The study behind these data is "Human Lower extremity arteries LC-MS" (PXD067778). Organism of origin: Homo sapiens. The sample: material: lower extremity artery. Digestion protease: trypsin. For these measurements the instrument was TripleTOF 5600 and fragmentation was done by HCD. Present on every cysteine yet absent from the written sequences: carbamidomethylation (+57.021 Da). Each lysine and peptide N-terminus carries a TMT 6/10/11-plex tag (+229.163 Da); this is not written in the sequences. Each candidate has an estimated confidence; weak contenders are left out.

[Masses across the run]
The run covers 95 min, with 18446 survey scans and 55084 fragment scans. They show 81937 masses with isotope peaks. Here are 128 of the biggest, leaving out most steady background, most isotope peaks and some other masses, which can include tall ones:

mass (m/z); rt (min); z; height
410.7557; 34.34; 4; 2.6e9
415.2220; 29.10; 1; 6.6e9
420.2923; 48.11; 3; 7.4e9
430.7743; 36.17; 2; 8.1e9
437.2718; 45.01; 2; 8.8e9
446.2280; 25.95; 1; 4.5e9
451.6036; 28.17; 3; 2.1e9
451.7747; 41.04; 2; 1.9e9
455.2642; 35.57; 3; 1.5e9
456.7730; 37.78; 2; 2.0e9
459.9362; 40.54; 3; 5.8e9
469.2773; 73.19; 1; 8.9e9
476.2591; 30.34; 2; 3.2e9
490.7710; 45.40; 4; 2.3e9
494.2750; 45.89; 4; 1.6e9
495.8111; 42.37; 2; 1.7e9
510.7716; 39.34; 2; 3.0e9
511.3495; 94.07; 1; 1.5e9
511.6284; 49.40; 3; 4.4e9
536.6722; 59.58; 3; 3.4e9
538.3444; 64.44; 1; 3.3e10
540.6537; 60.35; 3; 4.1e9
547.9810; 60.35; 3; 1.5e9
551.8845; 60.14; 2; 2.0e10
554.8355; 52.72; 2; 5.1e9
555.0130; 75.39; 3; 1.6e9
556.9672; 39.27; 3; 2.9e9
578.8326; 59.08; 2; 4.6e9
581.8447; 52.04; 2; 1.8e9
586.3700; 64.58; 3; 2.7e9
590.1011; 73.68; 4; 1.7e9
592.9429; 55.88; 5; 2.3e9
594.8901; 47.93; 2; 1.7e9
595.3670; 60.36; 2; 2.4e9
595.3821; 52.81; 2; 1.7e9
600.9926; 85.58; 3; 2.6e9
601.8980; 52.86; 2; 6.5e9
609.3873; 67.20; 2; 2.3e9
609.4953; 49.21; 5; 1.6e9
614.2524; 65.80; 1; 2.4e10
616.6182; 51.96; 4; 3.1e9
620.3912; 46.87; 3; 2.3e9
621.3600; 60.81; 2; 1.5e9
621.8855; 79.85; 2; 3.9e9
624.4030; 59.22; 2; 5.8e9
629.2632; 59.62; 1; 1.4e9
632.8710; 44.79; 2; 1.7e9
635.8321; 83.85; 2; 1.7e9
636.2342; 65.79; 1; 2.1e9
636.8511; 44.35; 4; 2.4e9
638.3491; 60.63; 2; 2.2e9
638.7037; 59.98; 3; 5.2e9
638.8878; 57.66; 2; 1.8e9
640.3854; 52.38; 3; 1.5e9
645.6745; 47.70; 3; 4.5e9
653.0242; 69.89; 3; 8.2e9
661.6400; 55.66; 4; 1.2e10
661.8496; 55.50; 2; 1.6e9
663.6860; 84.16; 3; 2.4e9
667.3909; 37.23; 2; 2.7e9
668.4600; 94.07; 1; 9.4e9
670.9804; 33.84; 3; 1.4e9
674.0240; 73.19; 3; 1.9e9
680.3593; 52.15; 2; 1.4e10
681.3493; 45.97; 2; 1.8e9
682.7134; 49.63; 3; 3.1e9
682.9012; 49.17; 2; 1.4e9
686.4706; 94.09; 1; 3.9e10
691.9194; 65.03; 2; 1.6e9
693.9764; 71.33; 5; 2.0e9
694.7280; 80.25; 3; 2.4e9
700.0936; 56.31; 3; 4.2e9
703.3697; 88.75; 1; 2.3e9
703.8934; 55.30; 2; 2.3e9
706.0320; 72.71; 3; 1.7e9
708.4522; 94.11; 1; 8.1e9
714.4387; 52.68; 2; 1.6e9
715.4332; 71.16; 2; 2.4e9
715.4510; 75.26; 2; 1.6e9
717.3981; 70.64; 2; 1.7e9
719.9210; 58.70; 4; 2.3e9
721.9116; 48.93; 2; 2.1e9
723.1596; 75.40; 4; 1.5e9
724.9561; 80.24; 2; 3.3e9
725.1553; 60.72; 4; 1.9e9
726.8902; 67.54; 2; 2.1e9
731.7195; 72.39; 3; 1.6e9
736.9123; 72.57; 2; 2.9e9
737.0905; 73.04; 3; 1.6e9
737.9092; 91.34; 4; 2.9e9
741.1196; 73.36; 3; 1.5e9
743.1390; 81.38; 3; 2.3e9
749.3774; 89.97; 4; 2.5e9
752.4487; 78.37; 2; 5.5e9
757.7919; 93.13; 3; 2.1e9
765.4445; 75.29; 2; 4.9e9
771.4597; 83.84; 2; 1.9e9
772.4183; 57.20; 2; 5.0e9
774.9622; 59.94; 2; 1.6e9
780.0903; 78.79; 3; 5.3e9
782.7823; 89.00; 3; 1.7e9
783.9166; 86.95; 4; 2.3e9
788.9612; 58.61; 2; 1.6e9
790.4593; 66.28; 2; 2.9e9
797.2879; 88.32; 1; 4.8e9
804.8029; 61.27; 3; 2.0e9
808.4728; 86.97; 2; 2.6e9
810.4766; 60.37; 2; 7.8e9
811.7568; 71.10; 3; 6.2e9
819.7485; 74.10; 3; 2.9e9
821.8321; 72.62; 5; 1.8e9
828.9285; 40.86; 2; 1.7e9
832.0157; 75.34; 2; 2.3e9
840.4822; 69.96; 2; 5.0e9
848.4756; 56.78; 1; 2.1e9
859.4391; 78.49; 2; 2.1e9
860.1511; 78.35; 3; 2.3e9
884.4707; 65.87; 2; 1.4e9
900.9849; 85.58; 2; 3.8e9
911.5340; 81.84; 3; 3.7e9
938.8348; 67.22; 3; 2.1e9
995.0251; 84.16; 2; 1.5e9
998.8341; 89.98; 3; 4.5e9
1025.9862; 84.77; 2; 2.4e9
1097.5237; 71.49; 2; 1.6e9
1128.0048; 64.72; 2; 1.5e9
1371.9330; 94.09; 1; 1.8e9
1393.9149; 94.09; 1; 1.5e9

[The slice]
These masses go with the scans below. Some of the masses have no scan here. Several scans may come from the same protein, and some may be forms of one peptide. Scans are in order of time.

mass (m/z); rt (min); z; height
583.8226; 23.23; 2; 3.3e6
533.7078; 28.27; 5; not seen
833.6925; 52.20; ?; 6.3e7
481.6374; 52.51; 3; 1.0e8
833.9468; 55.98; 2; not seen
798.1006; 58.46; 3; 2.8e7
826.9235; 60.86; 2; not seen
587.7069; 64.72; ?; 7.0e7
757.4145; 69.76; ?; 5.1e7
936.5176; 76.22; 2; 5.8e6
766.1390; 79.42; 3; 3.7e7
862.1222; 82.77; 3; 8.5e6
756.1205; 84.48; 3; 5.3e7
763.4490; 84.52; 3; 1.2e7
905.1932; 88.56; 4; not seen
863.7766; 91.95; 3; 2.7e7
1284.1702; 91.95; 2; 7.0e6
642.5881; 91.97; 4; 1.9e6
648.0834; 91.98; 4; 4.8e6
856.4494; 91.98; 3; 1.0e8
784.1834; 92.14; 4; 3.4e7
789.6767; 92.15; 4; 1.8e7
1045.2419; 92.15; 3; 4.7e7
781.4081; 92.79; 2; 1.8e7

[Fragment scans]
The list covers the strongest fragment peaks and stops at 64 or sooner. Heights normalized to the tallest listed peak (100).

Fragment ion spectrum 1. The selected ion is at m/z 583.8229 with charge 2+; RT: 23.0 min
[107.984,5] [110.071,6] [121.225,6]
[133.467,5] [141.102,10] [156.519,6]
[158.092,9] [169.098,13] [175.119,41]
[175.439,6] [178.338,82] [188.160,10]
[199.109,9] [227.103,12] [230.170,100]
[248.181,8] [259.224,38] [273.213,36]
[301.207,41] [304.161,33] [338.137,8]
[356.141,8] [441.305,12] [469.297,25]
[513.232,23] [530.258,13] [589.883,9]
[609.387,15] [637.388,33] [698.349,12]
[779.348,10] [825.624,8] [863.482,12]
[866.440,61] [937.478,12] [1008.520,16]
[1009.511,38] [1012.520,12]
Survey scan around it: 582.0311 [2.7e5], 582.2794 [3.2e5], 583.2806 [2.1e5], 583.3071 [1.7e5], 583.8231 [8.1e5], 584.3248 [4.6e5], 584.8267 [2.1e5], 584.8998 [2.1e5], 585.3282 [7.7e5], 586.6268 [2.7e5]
Matched peaks:
175.12,y1
304.16,y2
530.26,y4
698.35,y6
866.44,y8
301.21,b1
469.30,b3
637.39,b5
863.48,b7
158.09,y1-NH3
513.23,y4-NH3
273.21,a1
441.31,a3
141.10,int. PA-CO
169.10,int. PA
199.11,int. PE-CO
227.10,int. PE
230.17,tag ion
Proposed peptides:
1) APAPAPEER - 0.99
From: Adipocyte enhancer-binding protein 1 (AEBP1, Q8IUX7)

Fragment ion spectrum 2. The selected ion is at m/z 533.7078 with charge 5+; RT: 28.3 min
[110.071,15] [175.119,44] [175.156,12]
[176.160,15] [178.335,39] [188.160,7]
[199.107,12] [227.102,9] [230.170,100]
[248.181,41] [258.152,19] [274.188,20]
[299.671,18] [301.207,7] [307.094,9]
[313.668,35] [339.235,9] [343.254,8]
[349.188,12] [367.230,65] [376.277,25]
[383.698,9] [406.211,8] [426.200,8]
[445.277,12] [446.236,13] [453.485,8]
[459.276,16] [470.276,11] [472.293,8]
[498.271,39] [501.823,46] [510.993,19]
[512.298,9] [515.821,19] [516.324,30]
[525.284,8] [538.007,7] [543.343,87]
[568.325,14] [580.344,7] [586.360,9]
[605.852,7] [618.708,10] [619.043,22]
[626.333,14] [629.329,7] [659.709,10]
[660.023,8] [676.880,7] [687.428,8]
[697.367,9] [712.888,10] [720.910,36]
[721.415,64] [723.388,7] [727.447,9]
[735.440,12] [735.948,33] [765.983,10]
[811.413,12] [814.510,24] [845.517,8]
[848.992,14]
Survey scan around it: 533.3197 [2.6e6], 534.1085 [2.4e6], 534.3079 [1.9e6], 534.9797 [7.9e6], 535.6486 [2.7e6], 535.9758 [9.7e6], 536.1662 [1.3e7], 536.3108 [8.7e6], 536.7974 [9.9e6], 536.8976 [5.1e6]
Matched peaks:
376.28,y1
765.98,y7++
510.99,y7+++
814.51,y8++
543.34,y8+++
586.36,y9+++
618.71,y10+++
367.23,b1
498.27,b2
626.33,b3
313.67,b3++
697.37,b4
349.19,b4++
811.41,b5
406.21,b5++
339.24,a1
470.28,a2
110.07,immonium H
230.17,tag ion
619.04,y10+++ isotope
Proposed peptides:
1) HMQANPEPPKKNNDK - 0.99
From: Ras suppressor protein 1 (RSU1, Q15404)

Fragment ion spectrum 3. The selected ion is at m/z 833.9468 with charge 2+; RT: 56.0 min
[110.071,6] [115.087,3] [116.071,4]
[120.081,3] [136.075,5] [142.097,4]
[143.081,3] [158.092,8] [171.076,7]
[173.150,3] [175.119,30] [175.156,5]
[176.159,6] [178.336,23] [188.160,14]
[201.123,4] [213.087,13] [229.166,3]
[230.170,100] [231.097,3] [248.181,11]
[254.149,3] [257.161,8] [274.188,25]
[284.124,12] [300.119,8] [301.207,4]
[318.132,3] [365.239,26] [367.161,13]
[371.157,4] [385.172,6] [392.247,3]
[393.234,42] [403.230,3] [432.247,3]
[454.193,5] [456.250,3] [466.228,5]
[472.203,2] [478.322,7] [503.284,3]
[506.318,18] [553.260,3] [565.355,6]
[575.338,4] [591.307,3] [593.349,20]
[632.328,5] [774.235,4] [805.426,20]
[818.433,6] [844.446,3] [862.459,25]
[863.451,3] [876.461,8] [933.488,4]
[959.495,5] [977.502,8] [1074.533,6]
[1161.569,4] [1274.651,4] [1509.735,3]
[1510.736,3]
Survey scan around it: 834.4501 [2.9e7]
Matched peaks:
175.12,y1
274.19,y2
403.23,y3
591.31,y5
862.46,y8
1074.53,y10
1161.57,y11
1274.65,y12
393.23,b1
506.32,b2
593.35,b3
805.43,b5
876.46,b6
977.50,b7
158.09,y1-NH3
257.16,y2-NH3
844.45,y8-H2O
575.34,b3-H2O
959.50,b7-H2O
365.24,a1
478.32,a2
565.36,a3
201.12,int. LS
213.09,int. PD
231.10,int. TE
284.12,int. PDA
300.12,int. SPD
371.16,int. SPDA
385.17,int. PDAT
136.08,immonium Y
230.17,tag ion
Proposed peptides:
1) YLSPDATVSTEVR - 0.99
From: Adipocyte enhancer-binding protein 1 (AEBP1, Q8IUX7)

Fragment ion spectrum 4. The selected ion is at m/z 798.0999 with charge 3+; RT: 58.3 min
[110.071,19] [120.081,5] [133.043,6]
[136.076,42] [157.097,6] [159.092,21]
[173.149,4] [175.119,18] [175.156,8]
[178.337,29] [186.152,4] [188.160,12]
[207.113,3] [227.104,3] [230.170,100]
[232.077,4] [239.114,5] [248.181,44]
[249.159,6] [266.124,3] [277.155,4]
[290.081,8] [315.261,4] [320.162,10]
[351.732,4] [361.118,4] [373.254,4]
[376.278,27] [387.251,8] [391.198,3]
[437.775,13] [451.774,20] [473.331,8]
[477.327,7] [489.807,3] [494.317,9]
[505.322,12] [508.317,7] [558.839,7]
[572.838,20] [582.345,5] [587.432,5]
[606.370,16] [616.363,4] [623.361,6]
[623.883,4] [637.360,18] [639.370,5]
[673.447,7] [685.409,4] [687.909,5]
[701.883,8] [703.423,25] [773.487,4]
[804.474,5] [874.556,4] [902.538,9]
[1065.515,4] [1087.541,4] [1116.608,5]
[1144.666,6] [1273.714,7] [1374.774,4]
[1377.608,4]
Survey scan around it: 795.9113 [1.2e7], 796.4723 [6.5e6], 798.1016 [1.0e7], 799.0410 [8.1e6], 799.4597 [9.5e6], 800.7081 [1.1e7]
Matched peaks:
376.28,y1
505.32,y2
606.37,y3
703.42,y4
804.47,y5
587.43,b1
387.25,b3++
902.54,b4
451.77,b4++
508.32,b5++
1144.67,b6
572.84,b6++
1273.71,b7
637.36,b7++
701.88,b8++
685.41,y4-H2O
159.09,immonium W
230.17,tag ion
Proposed peptides:
1) KGEELEEEWTPTEK - 0.99
From: Adipocyte enhancer-binding protein 1 (AEBP1, Q8IUX7)

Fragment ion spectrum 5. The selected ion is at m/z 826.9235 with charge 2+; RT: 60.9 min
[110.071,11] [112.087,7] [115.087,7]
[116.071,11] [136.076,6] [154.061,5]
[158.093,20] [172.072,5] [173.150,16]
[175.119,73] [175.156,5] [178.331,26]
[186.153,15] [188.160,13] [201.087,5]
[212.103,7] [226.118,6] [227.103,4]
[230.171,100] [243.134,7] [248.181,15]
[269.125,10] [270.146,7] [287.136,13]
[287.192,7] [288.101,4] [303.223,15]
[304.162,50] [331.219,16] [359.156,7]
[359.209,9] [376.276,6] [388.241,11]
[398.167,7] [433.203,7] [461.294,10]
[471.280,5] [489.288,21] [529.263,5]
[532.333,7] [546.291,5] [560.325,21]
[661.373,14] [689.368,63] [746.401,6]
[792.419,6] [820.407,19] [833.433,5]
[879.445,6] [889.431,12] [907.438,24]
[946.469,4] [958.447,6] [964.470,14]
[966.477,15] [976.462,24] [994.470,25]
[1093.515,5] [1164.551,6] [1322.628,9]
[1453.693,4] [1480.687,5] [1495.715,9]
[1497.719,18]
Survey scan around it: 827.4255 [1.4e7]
Matched peaks:
175.12,y1
304.16,y2
433.20,y3
546.29,y4
746.40,y6
833.43,y7
964.47,y8
1093.52,y9
1164.55,y10
1322.63,y12
331.22,b1
388.24,b2
489.29,b3
560.33,b4
689.37,b5
820.41,b6
907.44,b7
994.47,b8
158.09,y1-NH3
287.14,y2-NH3
529.26,y4-NH3
946.47,y8-H2O
471.28,b3-H2O
889.43,b7-H2O
976.46,b8-H2O
303.22,a1
461.29,a3
532.33,a4
661.37,a5
879.45,a7
966.48,a8
201.09,int. AE
243.13,int. LE
359.16,int. GTAE
112.09,immonium R-NH3
230.17,tag ion
Proposed peptides:
1) TGTAEMSSILEER - 0.99
From: ATP synthase F(1) complex subunit alpha, mitochondrial (ATP5F1A, P25705)

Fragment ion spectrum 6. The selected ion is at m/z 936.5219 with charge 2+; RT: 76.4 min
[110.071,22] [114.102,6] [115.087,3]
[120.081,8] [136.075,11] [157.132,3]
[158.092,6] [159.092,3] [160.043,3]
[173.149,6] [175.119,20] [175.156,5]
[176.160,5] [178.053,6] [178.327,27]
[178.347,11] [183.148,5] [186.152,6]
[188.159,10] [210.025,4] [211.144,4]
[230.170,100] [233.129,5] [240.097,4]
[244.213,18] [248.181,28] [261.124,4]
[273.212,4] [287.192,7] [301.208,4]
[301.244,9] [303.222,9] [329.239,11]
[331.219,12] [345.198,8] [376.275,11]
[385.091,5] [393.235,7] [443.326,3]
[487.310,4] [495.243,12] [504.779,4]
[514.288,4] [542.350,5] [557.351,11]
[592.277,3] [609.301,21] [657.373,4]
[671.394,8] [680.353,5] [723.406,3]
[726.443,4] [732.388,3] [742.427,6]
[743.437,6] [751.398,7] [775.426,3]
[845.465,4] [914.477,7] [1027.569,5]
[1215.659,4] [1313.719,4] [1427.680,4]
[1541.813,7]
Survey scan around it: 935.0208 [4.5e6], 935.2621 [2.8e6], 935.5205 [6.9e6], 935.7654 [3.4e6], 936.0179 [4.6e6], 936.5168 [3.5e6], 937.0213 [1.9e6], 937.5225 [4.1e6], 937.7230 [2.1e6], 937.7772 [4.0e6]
Matched peaks:
175.12,y1
732.39,y8
845.47,y9
1215.66,y12
1541.81,y15
331.22,b1
657.37,b4
914.48,b6
1027.57,b7
158.09,y1-NH3
303.22,a1
230.17,tag ion
Proposed peptides:
1) TPTQEQLLAAAMAAAR - 0.90
From: Adipocyte enhancer-binding protein 1 (AEBP1, Q8IUX7)

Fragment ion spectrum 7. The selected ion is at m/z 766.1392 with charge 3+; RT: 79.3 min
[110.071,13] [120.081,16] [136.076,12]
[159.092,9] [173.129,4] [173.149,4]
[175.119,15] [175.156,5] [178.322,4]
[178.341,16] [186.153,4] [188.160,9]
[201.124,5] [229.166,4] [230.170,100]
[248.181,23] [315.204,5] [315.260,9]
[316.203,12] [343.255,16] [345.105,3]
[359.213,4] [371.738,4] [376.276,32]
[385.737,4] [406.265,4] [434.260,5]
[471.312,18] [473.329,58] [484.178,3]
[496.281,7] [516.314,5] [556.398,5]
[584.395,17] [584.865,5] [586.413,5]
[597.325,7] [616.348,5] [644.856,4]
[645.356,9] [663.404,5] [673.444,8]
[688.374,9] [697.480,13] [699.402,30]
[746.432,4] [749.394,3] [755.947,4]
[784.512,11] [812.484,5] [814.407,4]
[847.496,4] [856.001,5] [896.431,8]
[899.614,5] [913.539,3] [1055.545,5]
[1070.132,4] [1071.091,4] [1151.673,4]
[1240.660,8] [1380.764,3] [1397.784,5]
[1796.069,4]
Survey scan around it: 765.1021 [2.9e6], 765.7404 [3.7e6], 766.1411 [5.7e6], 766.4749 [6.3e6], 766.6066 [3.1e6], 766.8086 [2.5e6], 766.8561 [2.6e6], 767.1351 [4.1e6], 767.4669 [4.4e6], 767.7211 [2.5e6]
Matched peaks:
376.28,y1
473.33,y2
586.41,y3
673.44,y4
899.61,y6
343.26,b1
471.31,b2
584.40,b3
697.48,b4
784.51,b5
584.87,b8++
1397.78,b10
699.40,b10++
755.95,b11++
812.48,b12++
856.00,b13++
1380.76,b10-NH3
847.50,b13-NH3++
315.26,a1
556.40,a3
173.13,int. LS-CO
201.12,int. LS
345.11,int. DND
230.17,tag ion
Proposed peptides:
1) LQILSLRDNDLISLPK - 0.99
From: Ras suppressor protein 1 (RSU1, Q15404)

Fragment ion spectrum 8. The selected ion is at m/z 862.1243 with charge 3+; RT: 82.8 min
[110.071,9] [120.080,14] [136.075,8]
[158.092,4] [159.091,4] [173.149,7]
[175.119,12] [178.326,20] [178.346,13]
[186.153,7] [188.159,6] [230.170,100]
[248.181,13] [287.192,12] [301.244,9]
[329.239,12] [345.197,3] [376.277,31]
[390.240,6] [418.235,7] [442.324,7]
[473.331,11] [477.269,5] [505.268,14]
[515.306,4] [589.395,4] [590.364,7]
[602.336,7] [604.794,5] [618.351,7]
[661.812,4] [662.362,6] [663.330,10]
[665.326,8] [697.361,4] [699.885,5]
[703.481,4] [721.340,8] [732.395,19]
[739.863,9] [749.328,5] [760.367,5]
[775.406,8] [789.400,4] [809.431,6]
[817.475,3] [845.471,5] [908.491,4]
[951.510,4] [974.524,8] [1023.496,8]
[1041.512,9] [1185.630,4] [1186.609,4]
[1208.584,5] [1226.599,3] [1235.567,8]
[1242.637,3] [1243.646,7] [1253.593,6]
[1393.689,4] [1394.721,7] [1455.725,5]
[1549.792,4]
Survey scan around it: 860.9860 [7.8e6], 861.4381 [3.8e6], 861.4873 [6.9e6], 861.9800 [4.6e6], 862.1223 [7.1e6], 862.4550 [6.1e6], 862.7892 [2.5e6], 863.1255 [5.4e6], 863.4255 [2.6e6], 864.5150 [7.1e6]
Matched peaks: no assignments
Proposed peptides: no reliable match

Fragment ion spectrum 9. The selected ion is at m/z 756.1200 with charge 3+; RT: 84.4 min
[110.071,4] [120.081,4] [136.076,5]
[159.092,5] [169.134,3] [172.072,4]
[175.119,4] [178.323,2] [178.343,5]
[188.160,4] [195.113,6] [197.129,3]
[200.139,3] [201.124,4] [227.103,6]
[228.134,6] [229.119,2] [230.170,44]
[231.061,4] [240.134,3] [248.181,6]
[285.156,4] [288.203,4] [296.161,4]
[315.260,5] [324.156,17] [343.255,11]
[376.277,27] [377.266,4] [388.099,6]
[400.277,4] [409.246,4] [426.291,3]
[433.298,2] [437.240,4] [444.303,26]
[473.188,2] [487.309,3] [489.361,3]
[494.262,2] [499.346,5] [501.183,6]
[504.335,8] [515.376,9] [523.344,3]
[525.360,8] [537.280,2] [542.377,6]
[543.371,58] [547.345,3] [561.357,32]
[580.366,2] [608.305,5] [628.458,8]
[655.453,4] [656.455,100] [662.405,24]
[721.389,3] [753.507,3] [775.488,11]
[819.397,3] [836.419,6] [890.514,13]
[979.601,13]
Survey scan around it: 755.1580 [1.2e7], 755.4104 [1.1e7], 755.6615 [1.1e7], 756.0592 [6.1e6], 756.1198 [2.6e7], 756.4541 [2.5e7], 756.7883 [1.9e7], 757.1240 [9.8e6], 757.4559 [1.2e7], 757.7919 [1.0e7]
Matched peaks:
376.28,y1
504.34,y2
561.36,y3
662.41,y4
775.49,y5
890.51,y6
343.26,b1
444.30,b2
543.37,b3
656.46,b4
753.51,b5
979.60,b7
487.31,y2-NH3
426.29,b2-H2O
525.36,b3-H2O
315.26,a1
515.38,a3
628.46,a4
172.07,int. GN
195.11,int. PP
200.14,int. NL-CO
201.12,int. TV
227.10,int. PE
228.13,int. NL
229.12,int. LD
285.16,int. LGN
324.16,int. PPE
437.24,int. LPPE
494.26,int. PPELG
608.31,int. PPELGN
230.17,tag ion
Proposed peptides:
1) LTVLPPELGNLDLTGQK - 0.99
From: Ras suppressor protein 1 (RSU1, Q15404)

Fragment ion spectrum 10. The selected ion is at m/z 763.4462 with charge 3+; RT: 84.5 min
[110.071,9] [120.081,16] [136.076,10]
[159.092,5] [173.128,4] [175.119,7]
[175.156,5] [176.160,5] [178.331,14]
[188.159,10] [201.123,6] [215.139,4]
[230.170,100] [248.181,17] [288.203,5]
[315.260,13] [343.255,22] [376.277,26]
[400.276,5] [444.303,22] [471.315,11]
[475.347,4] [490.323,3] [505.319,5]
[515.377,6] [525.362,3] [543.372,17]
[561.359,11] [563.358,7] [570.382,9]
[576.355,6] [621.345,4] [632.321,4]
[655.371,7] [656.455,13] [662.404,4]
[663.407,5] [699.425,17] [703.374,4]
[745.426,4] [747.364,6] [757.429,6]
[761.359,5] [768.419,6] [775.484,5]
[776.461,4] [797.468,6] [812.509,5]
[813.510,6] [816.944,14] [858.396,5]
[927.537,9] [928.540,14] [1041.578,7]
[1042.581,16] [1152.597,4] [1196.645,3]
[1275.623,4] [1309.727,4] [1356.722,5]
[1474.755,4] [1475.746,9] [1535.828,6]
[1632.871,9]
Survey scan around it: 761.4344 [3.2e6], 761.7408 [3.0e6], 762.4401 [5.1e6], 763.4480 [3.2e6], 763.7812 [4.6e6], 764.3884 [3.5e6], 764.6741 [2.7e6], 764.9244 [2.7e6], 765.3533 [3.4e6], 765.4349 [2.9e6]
Relative to scan 9, the neutral mass is about 21.98 Da heavier. Recurring here: that scan's b1, b2, b3, b4, y1, y3, y4 and y5.
Matched peaks:
376.28,y1
561.36,y3
662.40,y4
775.48,y5
1196.65,y9
1309.73,y10
655.37,y10++
1535.83,y12
768.42,y12++
1632.87,y13
816.94,y13++
343.26,b1
444.30,b2
543.37,b3
656.46,b4
525.36,b3-H2O
315.26,a1
515.38,a3
230.17,tag ion
Proposed peptides:
1) LTVLPPELGNLDLTGQK and a sodium ion in place of a proton (+21.982 Da), position not fixed by the fragments - 0.90
From: Ras suppressor protein 1 (RSU1, Q15404)

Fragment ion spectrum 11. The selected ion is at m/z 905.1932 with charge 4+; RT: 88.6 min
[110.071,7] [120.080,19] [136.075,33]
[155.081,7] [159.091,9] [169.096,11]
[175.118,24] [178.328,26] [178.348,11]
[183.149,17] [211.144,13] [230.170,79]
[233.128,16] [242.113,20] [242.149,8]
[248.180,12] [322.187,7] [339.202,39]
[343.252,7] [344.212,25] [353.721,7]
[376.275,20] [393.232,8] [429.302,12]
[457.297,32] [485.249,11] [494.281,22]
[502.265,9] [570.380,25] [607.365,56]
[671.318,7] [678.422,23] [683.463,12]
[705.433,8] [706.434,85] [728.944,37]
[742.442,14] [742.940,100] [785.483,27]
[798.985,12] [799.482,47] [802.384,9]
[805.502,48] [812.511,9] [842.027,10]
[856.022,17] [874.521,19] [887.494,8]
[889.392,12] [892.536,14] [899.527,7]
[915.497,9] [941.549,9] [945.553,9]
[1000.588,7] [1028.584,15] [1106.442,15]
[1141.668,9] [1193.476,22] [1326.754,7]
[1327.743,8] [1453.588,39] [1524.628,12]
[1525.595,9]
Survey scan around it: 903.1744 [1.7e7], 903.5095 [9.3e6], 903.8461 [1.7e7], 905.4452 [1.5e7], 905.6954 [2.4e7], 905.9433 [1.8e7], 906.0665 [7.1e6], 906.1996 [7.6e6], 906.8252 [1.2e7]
Matched peaks:
175.12,y1
322.19,y2
485.25,y3
671.32,y5
889.39,y7
1106.44,y9
1193.48,y10
1453.59,y12
1524.63,y13
393.23,b1
494.28,b2
607.37,b3
706.43,b4
805.50,b5
892.54,b6
874.52,b6-H2O
945.55,b7-H2O
339.20,int. PLQ
502.27,int. PLQY
120.08,immonium F
136.08,immonium Y
230.17,tag ion
Proposed peptides:
1) YTIVVSATASDAAPLQYLAPYSGCSMGEYFR - 0.99
From: ATP synthase F(1) complex subunit alpha, mitochondrial (ATP5F1A, P25705)

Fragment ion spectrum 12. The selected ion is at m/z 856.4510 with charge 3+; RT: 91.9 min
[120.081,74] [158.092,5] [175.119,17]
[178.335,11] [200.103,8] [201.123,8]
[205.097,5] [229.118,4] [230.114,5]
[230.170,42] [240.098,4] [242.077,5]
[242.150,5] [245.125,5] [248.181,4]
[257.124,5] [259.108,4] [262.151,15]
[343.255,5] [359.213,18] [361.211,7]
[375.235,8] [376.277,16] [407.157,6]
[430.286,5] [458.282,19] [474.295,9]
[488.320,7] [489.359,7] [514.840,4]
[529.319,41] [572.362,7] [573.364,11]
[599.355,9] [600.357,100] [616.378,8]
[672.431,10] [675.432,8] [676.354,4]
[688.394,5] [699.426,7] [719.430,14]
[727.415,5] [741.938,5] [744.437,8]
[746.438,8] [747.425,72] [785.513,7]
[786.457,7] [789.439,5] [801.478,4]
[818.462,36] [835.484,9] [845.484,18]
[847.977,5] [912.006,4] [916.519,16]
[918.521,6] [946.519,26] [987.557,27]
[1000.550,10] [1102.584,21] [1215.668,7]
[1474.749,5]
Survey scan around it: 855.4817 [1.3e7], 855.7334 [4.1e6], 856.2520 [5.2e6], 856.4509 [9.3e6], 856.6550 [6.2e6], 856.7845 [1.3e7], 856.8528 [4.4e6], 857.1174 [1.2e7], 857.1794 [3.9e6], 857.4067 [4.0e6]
Matched peaks:
175.12,y1
262.15,y2
375.24,y3
488.32,y4
616.38,y5
744.44,y6
845.48,y7
916.52,y8
987.56,y9
1102.58,y10
1215.67,y11
1474.75,y14
359.21,b1
458.28,b2
529.32,b3
600.36,b4
747.43,b5
818.46,b6
946.52,b7
158.09,y1-NH3
245.13,y2-NH3
599.36,y5-NH3
727.42,y6-NH3
430.29,a2
572.36,a4
719.43,a5
918.52,a7
200.10,int. AQ
201.12,int. LS
205.10,int. FG
229.12,int. DL
230.11,int. TQ
242.15,int. QL
257.12,int. QQ
407.16,int. FGSD
120.08,immonium F
230.17,tag ion
Proposed peptides:
1) EVAAFAQFGSDLDAATQQLLSR - 0.99
From: ATP synthase F(1) complex subunit alpha, mitochondrial (ATP5F1A, P25705)

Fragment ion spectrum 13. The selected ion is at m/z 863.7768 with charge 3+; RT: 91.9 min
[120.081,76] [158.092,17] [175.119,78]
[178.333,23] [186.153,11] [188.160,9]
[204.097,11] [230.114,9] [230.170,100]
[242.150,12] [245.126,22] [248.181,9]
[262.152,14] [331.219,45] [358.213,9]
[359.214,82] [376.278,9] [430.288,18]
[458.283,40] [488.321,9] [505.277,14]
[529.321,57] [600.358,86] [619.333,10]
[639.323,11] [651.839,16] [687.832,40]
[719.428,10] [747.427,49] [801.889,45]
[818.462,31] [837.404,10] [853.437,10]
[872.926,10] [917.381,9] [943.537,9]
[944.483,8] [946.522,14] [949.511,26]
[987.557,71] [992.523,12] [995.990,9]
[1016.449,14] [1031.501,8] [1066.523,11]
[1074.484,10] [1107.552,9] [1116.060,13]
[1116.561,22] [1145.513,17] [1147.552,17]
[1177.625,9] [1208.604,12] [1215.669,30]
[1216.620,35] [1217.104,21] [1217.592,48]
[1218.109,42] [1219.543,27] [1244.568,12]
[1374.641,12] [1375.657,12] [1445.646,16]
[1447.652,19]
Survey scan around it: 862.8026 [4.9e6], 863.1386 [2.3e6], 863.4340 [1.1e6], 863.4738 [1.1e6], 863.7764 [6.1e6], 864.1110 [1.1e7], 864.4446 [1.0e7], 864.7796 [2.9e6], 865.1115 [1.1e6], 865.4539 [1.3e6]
Relative to scan 12, the neutral mass is about 21.98 Da heavier. Recurring here: that scan's b5, b6, b7, y1, y2, y4, y9 and y11.
Matched peaks:
175.12,y1
262.15,y2
488.32,y4
987.56,y9
1215.67,y11
1066.52,y20++
1116.06,y21++
359.21,b1
458.28,b2
529.32,b3
600.36,b4
747.43,b5
818.46,b6
946.52,b7
1374.64,b11
158.09,y1-NH3
245.13,y2-NH3
358.21,y3-NH3
1107.55,y21-NH3++
331.22,a1
430.29,a2
719.43,a5
230.11,int. TQ
242.15,int. QL
120.08,immonium F
230.17,tag ion
1116.56,y21++ isotope
Proposed peptides:
1) EVAAFAQFGSDLDAATQQLLSR and a sodium ion in place of a proton (+21.982 Da), position not fixed by the fragments - 0.90
From: ATP synthase F(1) complex subunit alpha, mitochondrial (ATP5F1A, P25705)

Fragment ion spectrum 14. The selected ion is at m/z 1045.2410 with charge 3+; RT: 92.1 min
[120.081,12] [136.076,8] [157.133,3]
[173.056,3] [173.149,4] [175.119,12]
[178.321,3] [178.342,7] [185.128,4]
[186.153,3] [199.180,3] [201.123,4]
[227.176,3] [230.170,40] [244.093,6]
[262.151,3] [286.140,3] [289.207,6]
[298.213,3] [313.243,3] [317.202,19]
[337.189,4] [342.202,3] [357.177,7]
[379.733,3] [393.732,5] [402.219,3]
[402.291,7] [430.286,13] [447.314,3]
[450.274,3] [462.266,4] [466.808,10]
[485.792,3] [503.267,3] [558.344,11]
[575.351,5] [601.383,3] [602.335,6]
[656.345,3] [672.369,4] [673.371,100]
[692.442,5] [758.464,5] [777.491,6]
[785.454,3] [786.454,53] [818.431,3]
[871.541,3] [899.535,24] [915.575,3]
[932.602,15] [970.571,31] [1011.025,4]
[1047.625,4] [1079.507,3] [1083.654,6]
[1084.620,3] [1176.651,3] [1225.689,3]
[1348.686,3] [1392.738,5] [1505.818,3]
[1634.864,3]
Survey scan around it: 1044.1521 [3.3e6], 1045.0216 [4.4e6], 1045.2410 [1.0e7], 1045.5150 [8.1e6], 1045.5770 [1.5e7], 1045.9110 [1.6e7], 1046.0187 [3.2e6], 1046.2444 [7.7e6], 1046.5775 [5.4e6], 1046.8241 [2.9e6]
Matched peaks:
175.12,y1
262.15,y2
462.27,y4
575.35,y5
932.60,y6
466.81,y6++
1047.63,y7
1392.74,y10
1505.82,y11
1634.86,y12
317.20,b1
430.29,b2
558.34,b3
673.37,b4
786.45,b5
899.54,b6
970.57,b7
1083.65,b8
915.58,y6-NH3
656.35,b4-NH3
289.21,a1
402.29,a2
758.46,a5
871.54,a6
157.13,int. IA-CO
185.13,int. IA
199.18,int. II-CO
201.12,int. LS
227.18,int. II
244.09,int. QD
298.21,int. IIA
342.20,int. DII
357.18,int. LQD
602.34,int. EDK
230.17,tag ion
Proposed peptides:
1) SLQDIIAILGMDELSEEDKLTVSR - 0.99
From: ATP synthase F(1) complex subunit beta, mitochondrial (ATP5F1B, P06576)

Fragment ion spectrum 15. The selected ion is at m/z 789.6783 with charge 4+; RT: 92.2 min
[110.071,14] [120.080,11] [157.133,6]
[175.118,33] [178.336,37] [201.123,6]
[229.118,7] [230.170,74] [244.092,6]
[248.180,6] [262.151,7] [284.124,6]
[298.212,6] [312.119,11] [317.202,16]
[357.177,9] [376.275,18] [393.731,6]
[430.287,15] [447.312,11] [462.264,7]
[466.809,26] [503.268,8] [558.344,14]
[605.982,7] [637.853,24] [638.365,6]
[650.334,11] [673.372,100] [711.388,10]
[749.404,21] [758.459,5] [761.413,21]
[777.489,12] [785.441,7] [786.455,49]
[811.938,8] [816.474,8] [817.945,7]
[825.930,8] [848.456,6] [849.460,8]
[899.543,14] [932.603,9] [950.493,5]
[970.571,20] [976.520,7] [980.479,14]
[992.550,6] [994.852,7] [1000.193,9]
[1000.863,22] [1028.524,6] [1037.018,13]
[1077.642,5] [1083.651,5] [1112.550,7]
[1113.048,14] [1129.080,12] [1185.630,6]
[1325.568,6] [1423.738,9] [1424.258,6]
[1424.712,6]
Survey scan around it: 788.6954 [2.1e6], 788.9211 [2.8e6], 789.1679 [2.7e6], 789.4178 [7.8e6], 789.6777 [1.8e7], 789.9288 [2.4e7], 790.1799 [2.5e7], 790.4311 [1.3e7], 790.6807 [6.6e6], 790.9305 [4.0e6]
Against scan 14, this peptide measures about 21.98 Da heavier. Shared peaks include that scan's b6, b7, b8, y1, y2, y4, y6 and y6++.
Matched peaks:
175.12,y1
262.15,y2
462.26,y4
932.60,y6
466.81,y6++
817.95,y12++
980.48,y15++
1037.02,y16++
1129.08,y18++
1185.63,y19++
317.20,b1
430.29,b2
558.34,b3
673.37,b4
786.46,b5
899.54,b6
970.57,b7
1083.65,b8
758.46,a5
201.12,int. LS
229.12,int. DI
244.09,int. QD
298.21,int. IIA
357.18,int. LQD
230.17,tag ion
Proposed peptides:
1) SLQDIIAILGMDELSEEDKLTVSR with a sodium ion in place of a proton (+21.982 Da) (unlocalised) - 0.90
From: ATP synthase F(1) complex subunit beta, mitochondrial (ATP5F1B, P06576)

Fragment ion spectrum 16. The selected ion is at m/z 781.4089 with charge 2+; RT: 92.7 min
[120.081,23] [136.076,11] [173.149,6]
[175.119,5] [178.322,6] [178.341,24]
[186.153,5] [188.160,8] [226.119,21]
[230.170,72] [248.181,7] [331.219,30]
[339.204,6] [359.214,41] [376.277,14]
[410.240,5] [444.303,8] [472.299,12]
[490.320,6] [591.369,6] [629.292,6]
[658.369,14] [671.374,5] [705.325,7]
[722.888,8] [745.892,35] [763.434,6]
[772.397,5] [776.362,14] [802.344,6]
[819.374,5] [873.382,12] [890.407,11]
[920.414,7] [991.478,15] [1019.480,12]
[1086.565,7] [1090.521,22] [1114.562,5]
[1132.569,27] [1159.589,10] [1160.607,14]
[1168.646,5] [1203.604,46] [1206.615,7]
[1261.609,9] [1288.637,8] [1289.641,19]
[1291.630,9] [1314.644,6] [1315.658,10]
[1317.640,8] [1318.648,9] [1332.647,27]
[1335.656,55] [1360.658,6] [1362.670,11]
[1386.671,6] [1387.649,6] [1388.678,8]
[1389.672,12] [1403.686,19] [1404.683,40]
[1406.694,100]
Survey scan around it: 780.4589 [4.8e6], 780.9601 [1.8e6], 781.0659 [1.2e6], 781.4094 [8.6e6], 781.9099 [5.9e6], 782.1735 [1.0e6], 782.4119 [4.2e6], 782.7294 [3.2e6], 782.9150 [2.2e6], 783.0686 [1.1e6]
Matched peaks: no assignments
Proposed peptides: unassigned

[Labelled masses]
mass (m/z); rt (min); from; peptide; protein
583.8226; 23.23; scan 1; APAPAPEER; AEBP1
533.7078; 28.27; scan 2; HMQANPEPPKKNNDK; RSU1
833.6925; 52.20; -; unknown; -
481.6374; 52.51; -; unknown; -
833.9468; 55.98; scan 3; YLSPDATVSTEVR; AEBP1
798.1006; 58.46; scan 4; KGEELEEEWTPTEK; AEBP1
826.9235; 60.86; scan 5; TGTAEMSSILEER; ATP5F1A
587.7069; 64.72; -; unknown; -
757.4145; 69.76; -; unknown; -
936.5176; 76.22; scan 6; TPTQEQLLAAAMAAAR; AEBP1
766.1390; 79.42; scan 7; LQILSLRDNDLISLPK; RSU1
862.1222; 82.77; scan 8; unknown; -
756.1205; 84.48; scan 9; LTVLPPELGNLDLTGQK; RSU1
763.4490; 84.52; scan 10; LTVLPPELGNLDLTGQK, carrying a sodium ion in place of a proton (+21.982 Da) at an undetermined site; RSU1
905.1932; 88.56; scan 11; YTIVVSATASDAAPLQYLAPYSGCSMGEYFR; ATP5F1A
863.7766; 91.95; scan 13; EVAAFAQFGSDLDAATQQLLSR plus a sodium ion in place of a proton (+21.982 Da), site not determined; ATP5F1A
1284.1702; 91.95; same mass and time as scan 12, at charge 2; EVAAFAQFGSDLDAATQQLLSR; ATP5F1A
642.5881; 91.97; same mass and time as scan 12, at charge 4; EVAAFAQFGSDLDAATQQLLSR; ATP5F1A
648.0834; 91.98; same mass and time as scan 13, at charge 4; EVAAFAQFGSDLDAATQQLLSR, carrying a sodium ion in place of a proton (+21.982 Da) at an undetermined site; ATP5F1A
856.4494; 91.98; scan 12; EVAAFAQFGSDLDAATQQLLSR; ATP5F1A
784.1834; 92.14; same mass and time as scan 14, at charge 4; SLQDIIAILGMDELSEEDKLTVSR; ATP5F1B
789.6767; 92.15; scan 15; SLQDIIAILGMDELSEEDKLTVSR and a sodium ion in place of a proton (+21.982 Da), position not fixed by the fragments; ATP5F1B
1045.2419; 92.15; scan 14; SLQDIIAILGMDELSEEDKLTVSR; ATP5F1B
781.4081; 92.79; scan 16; unknown; -

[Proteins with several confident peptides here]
- Scans 1, 3, 4 and 6: 4 peptides of Adipocyte enhancer-binding protein 1 (AEBP1, Q8IUX7). These scans cover residues 278-286, 369-382, 733-745 and 778-793 of its 1158 residues.
- Scans 2, 7, 9 and 10: 3 peptides of Ras suppressor protein 1 (RSU1, Q15404). These scans cover residues 159-174, 192-208 and 249-263 of its 277 residues.
- Scans 5, 11, 12 and 13: 3 peptides of ATP synthase F(1) complex subunit alpha, mitochondrial (ATP5F1A, P25705). These scans cover residues 46-58, 271-301 and 442-463 of its 553 residues.